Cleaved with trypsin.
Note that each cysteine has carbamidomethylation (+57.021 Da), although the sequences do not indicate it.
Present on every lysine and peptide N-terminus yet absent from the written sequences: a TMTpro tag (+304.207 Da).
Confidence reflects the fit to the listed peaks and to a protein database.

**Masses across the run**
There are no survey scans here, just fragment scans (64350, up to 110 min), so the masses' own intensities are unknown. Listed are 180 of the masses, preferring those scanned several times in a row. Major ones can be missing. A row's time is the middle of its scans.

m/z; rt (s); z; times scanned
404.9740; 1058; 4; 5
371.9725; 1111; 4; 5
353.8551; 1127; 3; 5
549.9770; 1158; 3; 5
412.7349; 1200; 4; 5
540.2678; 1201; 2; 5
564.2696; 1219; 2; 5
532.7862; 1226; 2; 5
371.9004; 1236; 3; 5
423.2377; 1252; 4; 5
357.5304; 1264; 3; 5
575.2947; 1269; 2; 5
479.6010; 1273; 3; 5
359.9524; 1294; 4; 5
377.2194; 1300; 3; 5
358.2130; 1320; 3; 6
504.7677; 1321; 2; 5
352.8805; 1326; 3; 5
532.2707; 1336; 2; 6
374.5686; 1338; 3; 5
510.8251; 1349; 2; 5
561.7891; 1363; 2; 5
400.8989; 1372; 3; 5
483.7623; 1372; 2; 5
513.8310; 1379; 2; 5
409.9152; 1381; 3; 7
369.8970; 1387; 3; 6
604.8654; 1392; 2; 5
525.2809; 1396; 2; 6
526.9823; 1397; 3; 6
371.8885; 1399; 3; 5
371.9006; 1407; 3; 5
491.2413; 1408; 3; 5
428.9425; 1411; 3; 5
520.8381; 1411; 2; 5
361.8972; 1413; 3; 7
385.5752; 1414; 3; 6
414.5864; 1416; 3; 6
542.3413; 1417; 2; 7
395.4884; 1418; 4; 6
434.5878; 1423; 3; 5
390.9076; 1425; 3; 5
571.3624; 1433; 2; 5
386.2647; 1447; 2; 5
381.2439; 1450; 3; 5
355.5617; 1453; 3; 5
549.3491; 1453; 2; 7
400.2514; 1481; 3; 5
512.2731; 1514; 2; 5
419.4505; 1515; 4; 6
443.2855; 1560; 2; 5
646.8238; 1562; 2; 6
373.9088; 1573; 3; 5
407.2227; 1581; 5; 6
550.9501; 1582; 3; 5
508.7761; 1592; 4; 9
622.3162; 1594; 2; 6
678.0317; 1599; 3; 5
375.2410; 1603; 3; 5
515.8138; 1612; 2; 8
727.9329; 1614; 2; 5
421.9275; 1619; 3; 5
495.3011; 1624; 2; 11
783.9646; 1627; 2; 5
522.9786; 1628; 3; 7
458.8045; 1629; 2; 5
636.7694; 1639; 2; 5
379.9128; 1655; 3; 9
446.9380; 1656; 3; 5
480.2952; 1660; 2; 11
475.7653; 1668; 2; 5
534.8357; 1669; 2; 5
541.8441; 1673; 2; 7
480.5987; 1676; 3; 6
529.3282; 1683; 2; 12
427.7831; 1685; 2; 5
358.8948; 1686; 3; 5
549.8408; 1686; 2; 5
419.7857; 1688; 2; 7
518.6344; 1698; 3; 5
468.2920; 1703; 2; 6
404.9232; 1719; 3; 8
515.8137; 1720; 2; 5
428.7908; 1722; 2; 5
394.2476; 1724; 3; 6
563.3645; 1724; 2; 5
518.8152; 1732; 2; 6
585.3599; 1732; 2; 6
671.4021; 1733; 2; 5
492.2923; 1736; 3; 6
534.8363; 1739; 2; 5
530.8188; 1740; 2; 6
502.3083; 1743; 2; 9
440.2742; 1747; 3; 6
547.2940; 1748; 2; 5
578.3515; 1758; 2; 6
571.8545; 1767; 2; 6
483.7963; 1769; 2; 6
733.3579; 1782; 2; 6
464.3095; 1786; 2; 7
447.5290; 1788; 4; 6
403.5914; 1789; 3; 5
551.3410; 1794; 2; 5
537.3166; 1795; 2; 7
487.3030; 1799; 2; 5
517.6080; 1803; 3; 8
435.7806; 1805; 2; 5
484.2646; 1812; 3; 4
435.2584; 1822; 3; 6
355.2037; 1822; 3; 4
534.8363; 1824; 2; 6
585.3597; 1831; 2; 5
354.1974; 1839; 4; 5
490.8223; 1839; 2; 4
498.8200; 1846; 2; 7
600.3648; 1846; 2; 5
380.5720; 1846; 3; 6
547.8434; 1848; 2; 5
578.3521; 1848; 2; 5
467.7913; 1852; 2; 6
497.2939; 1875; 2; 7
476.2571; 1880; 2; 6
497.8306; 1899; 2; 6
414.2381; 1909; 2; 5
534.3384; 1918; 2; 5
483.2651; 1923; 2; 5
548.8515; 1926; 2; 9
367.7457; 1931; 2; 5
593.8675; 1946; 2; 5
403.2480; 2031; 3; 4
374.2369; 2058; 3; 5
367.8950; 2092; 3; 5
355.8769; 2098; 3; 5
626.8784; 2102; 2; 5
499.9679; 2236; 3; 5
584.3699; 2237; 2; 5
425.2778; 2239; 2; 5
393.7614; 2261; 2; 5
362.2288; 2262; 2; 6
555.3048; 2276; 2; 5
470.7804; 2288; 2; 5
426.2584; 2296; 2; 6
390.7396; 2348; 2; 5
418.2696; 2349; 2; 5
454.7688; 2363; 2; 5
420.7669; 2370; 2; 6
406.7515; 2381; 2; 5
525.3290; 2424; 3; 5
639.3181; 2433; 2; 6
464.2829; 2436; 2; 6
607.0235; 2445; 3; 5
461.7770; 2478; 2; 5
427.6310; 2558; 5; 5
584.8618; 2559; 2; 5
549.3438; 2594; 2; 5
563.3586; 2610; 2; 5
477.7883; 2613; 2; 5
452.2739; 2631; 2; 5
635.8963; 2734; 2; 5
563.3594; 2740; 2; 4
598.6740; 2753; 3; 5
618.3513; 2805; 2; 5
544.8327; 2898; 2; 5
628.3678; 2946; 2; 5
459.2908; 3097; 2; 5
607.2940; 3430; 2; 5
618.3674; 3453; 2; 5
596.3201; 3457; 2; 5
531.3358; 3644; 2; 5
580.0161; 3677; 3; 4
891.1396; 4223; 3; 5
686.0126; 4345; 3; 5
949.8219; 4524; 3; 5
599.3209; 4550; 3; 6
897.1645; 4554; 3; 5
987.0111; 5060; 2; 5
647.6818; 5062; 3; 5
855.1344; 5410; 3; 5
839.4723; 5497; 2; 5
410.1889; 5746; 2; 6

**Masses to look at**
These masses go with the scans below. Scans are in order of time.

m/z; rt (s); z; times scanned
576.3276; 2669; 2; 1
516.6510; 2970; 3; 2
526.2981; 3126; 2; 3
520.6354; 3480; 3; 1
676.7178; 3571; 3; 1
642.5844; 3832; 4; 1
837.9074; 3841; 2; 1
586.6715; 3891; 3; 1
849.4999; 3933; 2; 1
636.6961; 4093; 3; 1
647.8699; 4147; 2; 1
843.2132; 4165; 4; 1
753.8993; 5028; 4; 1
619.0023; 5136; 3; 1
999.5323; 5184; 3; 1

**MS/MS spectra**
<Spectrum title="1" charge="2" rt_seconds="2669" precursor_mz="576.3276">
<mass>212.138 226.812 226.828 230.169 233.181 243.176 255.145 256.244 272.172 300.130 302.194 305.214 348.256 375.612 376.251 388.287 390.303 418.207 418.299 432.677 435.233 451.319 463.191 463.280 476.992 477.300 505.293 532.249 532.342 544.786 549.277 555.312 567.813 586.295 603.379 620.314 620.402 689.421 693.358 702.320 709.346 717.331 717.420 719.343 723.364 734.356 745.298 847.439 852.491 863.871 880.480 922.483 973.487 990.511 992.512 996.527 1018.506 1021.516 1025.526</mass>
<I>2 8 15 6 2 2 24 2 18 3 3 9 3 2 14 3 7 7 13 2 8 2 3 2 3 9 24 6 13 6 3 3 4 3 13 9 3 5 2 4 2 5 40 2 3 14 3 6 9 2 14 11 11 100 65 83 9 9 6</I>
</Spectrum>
Peaks accounted for: y_2 272.172, y_3 435.233, y_4 549.277, y_5 620.314, y_6 734.356, b_1 418.299, b_2 532.342, b_3 603.379, b_4 717.420, b_5 880.480, y_2-NH3 255.145, y_3-NH3 418.207, y_4-NH3 532.249, y_6-NH3 717.331, a_1 390.303, a_4 689.421, a_5 852.491, parent-NH3 2+ 567.813, int. NAN 300.130, int. NANY 463.191, whole tag 305.214
Potential peptides:
1. LNANYPR: 99%

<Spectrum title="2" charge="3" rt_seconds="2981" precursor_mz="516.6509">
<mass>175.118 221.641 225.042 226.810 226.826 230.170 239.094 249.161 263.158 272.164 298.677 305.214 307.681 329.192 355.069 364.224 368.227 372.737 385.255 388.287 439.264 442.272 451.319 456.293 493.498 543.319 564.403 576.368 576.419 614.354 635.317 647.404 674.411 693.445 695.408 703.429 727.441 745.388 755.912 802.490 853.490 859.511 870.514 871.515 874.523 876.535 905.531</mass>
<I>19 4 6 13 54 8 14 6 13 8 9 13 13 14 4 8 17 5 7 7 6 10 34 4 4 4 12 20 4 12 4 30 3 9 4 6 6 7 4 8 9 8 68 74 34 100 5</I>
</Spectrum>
Peaks accounted for: y_1 451.319, y_2 564.403, y_3 693.445, b_1 442.272, b_1 2+ 221.641, b_2 543.319, b_2 2+ 272.164, b_3 614.354, b_3 2+ 307.681, b_4 727.441, b_4 2+ 364.224, b_2-H2O 2+ 263.158, b_3-H2O 2+ 298.677, whole tag 305.214
Potential peptides:
1. HTALQEIK: 99%

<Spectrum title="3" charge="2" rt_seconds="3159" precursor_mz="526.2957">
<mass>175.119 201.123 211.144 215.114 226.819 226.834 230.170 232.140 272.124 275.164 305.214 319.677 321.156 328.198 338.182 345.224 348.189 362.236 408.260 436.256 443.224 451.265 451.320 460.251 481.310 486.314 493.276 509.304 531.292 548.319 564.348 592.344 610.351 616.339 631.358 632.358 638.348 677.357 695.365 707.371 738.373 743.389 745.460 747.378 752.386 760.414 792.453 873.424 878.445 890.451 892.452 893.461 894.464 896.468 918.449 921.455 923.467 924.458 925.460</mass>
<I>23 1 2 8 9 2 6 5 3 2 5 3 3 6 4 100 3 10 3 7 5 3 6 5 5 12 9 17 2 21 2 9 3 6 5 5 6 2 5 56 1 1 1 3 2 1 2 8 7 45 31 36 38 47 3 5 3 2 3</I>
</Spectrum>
Peaks accounted for: y_1 175.119, y_2 232.140, y_3 345.224, y_4 460.251, y_6 616.339, b_1 436.256, b_2 493.276, b_3 592.344, b_4 707.371, y_2-NH3 215.114, y_3-NH3 328.198, y_4-NH3 443.224, a_1 408.260, a_3 564.348, int. GVD 272.124, whole tag 305.214
Potential peptides:
1. MGVDLGR: 98%
Likely also present: GFEGGQM[+15.9949]PLYR/3 at m/z 525.60, with y_2 338.182, y_3 451.265, b_2 509.304, y_4 548.319, b_3 638.348, b_4 695.365, b_5 752.386

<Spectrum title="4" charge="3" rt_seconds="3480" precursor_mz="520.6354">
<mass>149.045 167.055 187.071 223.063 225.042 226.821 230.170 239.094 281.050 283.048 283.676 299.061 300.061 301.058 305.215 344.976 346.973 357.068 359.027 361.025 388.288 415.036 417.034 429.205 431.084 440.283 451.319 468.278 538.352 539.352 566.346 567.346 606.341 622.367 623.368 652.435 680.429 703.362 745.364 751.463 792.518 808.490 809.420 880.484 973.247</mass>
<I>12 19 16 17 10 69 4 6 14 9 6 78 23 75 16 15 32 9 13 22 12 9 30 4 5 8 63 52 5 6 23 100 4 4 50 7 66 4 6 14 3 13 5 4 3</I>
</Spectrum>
Peaks accounted for: y_1 451.319, y_2 566.346, y_2 2+ 283.676, y_3 623.368, b_1 468.278, b_2 567.346, b_3 680.429, b_4 751.463, b_5 808.490, y_3-NH3 606.341, a_1 440.283, a_2 539.352, a_3 652.435, int. GE 187.071, whole tag 305.215
Potential peptides:
1. YVLAGEGN[+0.9840]K: 99%

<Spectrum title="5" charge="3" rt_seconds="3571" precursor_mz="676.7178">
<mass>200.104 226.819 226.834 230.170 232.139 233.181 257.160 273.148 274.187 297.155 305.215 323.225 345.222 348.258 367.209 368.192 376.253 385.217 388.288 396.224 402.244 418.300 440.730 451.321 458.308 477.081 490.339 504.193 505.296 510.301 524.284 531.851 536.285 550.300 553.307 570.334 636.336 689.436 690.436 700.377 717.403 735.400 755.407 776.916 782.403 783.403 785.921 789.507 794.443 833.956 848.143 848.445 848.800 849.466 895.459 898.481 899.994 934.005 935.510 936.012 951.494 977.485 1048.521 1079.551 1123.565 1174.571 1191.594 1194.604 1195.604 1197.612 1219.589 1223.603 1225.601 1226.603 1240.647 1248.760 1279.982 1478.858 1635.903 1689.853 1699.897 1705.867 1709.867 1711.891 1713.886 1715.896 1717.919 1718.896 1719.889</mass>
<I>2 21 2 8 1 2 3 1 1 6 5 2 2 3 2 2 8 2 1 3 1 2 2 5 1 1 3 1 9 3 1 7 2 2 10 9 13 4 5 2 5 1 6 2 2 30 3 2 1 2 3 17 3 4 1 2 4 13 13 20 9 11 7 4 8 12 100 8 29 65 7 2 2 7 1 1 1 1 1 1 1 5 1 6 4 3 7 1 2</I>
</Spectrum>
Peaks accounted for: y_2 232.139, y_3 345.222, y_4 458.308, y_7 2+ 531.851, y_9 1248.760, y_11 1478.858, y_13 2+ 833.956, b_3 550.300, b_9 2+ 735.400, b_10 2+ 785.921, b_10-H2O 2+ 776.916, whole tag 305.215
Potential peptides:
1. GGMTEADKATLLGR: 90%
Likely also present: AEMFPAQVR/2 at m/z 676.87, with y_2 274.187, y_3 402.244, b_2 505.296, y_5 570.334, b_3 636.336, y_6 717.403, b_4 783.403, y_7 848.445, b_6 951.494, y_8 977.485, b_7 1079.551

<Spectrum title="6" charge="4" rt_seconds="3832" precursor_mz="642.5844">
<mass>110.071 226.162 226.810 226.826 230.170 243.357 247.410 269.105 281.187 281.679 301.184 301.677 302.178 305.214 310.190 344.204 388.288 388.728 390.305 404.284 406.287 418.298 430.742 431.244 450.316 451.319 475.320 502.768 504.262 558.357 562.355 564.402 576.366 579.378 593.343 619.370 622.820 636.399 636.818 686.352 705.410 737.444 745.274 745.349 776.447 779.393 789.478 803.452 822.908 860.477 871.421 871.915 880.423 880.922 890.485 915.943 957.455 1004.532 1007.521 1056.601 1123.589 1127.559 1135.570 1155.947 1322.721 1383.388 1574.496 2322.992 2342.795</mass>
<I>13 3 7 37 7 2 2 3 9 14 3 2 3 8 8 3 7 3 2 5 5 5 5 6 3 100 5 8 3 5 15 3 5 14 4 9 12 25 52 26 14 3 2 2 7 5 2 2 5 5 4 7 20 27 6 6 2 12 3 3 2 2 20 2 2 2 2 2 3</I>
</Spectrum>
Peaks accounted for: y_1 451.319, y_1 2+ 226.162, y_2 579.378, y_3 636.399, y_4 737.444, b_1 418.298, b_2 475.320, b_3 576.366, b_4 705.410, b_5 776.447, b_6 890.485, b_7 1004.532, b_8 1135.570, b_9 2+ 636.818, b_10 2+ 686.352, b_11 2+ 779.393, b_12 2+ 822.908, b_13 2+ 880.423, b_14 2+ 915.943, y_2-NH3 562.355, y_2-NH3 2+ 281.679, y_3-NH3 619.370, y_3-NH3 2+ 310.190, b_3-H2O 558.357, b_13-H2O 2+ 871.421, b_13-NH3 2+ 871.915, b_15-H2O 2+ 957.455, a_1 390.305, int. MH 269.105, imm. H 110.071, whole tag 305.214, b_13 2+ M+1 880.922
Potential peptides:
1. LGTQ[+0.9840]ANNMHVWSDATGQK: 99%

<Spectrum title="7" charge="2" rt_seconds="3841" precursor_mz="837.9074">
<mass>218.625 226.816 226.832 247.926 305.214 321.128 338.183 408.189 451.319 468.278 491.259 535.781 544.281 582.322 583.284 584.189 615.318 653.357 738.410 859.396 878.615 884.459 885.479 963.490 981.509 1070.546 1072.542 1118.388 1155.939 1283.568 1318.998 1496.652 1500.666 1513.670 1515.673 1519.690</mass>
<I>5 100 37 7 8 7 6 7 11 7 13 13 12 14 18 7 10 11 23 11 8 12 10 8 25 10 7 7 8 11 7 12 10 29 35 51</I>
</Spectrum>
Peaks accounted for: y_2 338.183, y_5 583.284, y_7 859.396, y_10 1283.568, b_3 653.357, b_5 963.490, y_3-NH3 408.189, whole tag 305.214
Potential peptides:
1. SNFYFESASYR: 90%

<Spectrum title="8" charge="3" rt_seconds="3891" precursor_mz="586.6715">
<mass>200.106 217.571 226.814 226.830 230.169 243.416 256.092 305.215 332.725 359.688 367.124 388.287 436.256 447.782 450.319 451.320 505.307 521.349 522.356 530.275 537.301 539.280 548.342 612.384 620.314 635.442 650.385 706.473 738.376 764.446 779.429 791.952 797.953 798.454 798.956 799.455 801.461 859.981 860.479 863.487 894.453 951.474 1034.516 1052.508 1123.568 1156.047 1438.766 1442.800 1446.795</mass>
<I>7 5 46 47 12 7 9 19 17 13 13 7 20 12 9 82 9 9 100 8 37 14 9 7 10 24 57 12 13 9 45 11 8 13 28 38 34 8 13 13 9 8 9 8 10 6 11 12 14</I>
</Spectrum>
Peaks accounted for: y_1 451.320, y_2 522.356, y_3 635.442, y_4 706.473, b_1 436.256, b_2 537.301, b_3 650.385, b_4 779.429, b_5 894.453, b_6 951.474, b_7 1052.508, b_8 1123.568, b_7-H2O 1034.516, whole tag 305.215
Potential peptides:
1. MTIEDGTALAK: 99%

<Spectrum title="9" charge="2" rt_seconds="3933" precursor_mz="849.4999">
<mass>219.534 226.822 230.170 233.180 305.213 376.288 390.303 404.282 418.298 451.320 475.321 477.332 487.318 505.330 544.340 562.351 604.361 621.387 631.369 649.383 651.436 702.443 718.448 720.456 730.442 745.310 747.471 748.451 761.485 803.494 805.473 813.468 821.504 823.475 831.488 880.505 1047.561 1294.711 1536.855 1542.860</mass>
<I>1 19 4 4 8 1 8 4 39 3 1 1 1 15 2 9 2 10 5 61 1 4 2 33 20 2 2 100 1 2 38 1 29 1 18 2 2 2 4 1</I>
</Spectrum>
Peaks accounted for: y_1 451.320, y_3 651.436, y_5 823.475, y_6 880.505, y_10 1294.711, b_1 404.282, b_2 475.321, b_3 604.361, b_8 1047.561, y_4-H2O 748.451, y_5-H2O 805.473, a_1 376.288, whole tag 305.213
Potential peptides:
1. VAELTGGDSLK: 99%

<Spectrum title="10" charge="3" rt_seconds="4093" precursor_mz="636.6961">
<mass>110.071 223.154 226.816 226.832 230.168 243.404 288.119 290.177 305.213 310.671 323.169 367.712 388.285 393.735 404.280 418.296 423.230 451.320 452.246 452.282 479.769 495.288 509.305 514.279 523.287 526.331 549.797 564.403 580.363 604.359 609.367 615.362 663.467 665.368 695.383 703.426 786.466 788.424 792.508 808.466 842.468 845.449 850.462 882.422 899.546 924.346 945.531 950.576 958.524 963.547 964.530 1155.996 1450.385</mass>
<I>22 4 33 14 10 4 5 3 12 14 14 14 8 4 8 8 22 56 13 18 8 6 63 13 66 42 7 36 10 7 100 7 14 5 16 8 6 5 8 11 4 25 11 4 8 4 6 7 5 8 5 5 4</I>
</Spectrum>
Peaks accounted for: y_1 451.320, y_2 580.363, y_3 695.383, y_4 808.466, y_5 945.531, b_1 418.296, b_3 604.359, b_4 703.426, b_5 850.462, b_6 963.547, b_5-CH4SO 786.466, b_6-CH4SO 899.546, parent-CH4SO 3+ 615.362, imm. H 110.071, whole tag 305.213
Potential peptides:
1. LGEVM[+15.9949]LHIDEK: 99%
Likely also present: M[+15.9949]APPQISAEVLK/3 at m/z 636.71, with b_2 523.287, y_2 564.403, y_3 663.467, y_4 792.508, b_5 845.449, y_6 950.576, b_6 958.524

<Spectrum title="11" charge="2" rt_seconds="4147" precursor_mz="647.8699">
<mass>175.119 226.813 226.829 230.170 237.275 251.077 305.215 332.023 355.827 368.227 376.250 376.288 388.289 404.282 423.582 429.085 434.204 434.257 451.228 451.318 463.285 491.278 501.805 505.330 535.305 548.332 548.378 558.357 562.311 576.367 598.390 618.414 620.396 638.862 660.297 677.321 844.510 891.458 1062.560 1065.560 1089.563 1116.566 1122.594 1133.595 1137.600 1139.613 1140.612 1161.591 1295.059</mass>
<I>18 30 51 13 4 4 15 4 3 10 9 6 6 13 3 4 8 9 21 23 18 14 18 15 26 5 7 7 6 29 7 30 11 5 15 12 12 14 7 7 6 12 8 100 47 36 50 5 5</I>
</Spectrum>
Peaks accounted for: y_1 175.119, y_3 451.228, y_5 677.321, y_7 891.458, b_1 404.282, b_2 505.330, b_3 618.414, b_5 844.510, y_3-NH3 434.204, y_5-NH3 660.297, a_1 376.288, parent-H2O 2+ 638.862, whole tag 305.215
Potential peptides:
1. VTLPEFER: 98%

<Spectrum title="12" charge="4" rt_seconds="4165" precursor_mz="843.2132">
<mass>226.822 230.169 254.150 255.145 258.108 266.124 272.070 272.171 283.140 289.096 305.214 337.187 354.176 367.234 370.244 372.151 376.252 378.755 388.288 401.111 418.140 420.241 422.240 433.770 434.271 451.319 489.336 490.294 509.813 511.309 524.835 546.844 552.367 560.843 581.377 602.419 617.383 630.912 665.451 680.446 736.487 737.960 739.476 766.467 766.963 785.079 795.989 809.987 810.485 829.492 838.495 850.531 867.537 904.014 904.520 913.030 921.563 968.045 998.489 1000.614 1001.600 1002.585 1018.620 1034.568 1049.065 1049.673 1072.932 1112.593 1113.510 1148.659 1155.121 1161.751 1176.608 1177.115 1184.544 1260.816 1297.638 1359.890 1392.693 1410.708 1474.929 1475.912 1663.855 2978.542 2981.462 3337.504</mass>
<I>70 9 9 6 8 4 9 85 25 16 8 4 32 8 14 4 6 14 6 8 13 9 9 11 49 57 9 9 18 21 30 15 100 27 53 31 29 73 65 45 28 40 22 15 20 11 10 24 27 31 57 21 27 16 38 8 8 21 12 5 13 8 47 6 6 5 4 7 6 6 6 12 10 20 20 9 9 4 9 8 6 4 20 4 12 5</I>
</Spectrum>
Peaks accounted for: y_1 451.319, y_2 552.367, y_3 665.451, y_4 736.487, y_5 850.531, y_6 921.563, y_7 1018.620, y_7 2+ 509.813, b_1 420.241, b_4 2+ 524.835, b_5 1161.751, b_5 2+ 581.377, b_6 1260.816, b_6 2+ 630.912, b_7 1359.890, b_7 2+ 680.446, b_8 2+ 737.960, b_9 2+ 766.467, b_10 2+ 809.987, b_11 2+ 838.495, b_12 2+ 904.014, b_13 2+ 968.045, b_16 2+ 1176.608, y_7-H2O 1000.614, y_7-NH3 1001.600, b_11-H2O 2+ 829.492, int. QE 258.108, int. PAN 283.140, int. QC 289.096, int. PANA 354.176, int. CQE 418.140, whole tag 305.214, b_9 2+ M+1 766.963, b_10 2+ M+1 810.485, b_16 2+ M+1 1177.115
Potential peptides:
1. DKPVIVVDGSGMQCQEPANALTK: 99%

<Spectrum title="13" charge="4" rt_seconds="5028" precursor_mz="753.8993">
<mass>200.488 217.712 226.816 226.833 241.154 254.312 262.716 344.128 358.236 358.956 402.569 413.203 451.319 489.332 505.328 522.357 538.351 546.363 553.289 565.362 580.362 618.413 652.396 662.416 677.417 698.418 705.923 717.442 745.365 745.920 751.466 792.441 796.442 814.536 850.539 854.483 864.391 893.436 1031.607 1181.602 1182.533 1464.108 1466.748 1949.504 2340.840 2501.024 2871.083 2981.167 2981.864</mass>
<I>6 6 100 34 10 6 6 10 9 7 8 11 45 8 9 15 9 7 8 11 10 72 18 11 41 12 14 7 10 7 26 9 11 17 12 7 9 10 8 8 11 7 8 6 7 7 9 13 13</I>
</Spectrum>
Peaks accounted for: y_1 451.319, y_2 580.362, y_3 677.417, y_4 792.441, b_2 505.328, b_3 618.413, b_5 814.536, int. PVTD 413.203
Potential peptides:
1. SIIPVTDAGSIIGTDTMPM[+15.9949]DPEK: 55%
2. SIIPVTDAGSIIGTDTM[+15.9949]PMDPEK: 35%
The fragments leave the site open.

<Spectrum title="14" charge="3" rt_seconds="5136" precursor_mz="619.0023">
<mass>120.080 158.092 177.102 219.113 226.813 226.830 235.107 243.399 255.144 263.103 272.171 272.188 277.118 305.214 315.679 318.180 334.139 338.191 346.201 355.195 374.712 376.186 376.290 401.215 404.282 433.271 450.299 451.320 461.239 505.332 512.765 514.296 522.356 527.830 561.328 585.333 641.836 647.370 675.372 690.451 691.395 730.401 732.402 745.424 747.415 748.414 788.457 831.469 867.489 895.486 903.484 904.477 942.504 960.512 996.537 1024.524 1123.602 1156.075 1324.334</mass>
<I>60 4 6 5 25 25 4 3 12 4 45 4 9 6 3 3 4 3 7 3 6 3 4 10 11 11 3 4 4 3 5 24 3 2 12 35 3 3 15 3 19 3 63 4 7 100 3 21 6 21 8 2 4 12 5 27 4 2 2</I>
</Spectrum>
Peaks accounted for: y_2 272.171, y_3 401.215, y_4 514.296, y_5 585.333, y_6 732.402, y_7 831.469, y_8 960.512, b_1 404.282, b_2 505.332, b_4 691.395, b_5 748.414, b_6 895.486, b_7 1024.524, b_8 1123.602, y_1-NH3 158.092, y_2-NH3 255.144, y_8-H2O 942.504, b_5-H2O 730.401, a_1 376.290, a_6 867.489, a_7 996.537, int. FA 219.113, int. FE 277.118, int. VFA 318.180, int. GFE 334.139, int. FEV 376.186, int. FALE 461.239, imm. F 120.080, whole tag 305.214
Potential peptides:
1. VTDAGFEVFALEPR: 99%

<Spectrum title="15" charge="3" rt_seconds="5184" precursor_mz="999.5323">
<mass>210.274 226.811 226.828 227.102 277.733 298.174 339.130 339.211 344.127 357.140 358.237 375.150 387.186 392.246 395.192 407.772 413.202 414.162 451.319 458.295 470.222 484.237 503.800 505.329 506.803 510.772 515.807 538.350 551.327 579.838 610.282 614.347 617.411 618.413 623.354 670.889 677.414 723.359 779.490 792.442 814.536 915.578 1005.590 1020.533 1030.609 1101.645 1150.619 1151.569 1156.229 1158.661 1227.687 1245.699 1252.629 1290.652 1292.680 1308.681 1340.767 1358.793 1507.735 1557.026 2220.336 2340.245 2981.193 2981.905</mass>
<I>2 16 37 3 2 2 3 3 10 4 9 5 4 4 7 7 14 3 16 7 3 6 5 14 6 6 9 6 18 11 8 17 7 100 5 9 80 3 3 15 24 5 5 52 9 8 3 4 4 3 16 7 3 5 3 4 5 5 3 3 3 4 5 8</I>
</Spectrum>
Peaks accounted for: y_1 451.319, y_3 677.414, y_3 2+ 339.211, y_4 792.442, y_6 1020.533, y_6 2+ 510.772, y_7 1151.569, y_8 1252.629, b_1 392.246, b_2 505.329, b_3 618.413, b_5 814.536, b_6 915.578, b_7 1030.609, b_8 1101.645, b_9 1158.661, b_10 1245.699, b_11 1358.793, b_10-H2O 1227.687, b_11-H2O 1340.767, int. PE 227.102, int. PVT 298.174, int. PMD 344.127, int. GTDT 375.150, int. VTDA 387.186, int. PVTD 413.202, int. PVTDA 484.237
Potential peptides:
1. SIIPVTDAGSIIGTDTMPMDPEK: 99%

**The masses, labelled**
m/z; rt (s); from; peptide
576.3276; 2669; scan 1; LNANYPR
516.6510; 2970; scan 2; HTALQEIK
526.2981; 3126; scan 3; MGVDLGR
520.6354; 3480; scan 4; YVLAGEGN[+0.9840]K
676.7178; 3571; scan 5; GGMTEADKATLLGR
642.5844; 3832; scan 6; LGTQ[+0.9840]ANNMHVWSDATGQK
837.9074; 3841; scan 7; SNFYFESASYR
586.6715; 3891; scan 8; MTIEDGTALAK
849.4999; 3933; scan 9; VAELTGGDSLK
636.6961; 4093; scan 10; LGEVM[+15.9949]LHIDEK
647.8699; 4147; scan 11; VTLPEFER
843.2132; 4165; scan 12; DKPVIVVDGSGMQCQEPANALTK
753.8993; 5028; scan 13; SIIPVTDAGSIIGTDTMPM[+15.9949]DPEK (site uncertain)
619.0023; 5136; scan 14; VTDAGFEVFALEPR
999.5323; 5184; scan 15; SIIPVTDAGSIIGTDTMPMDPEK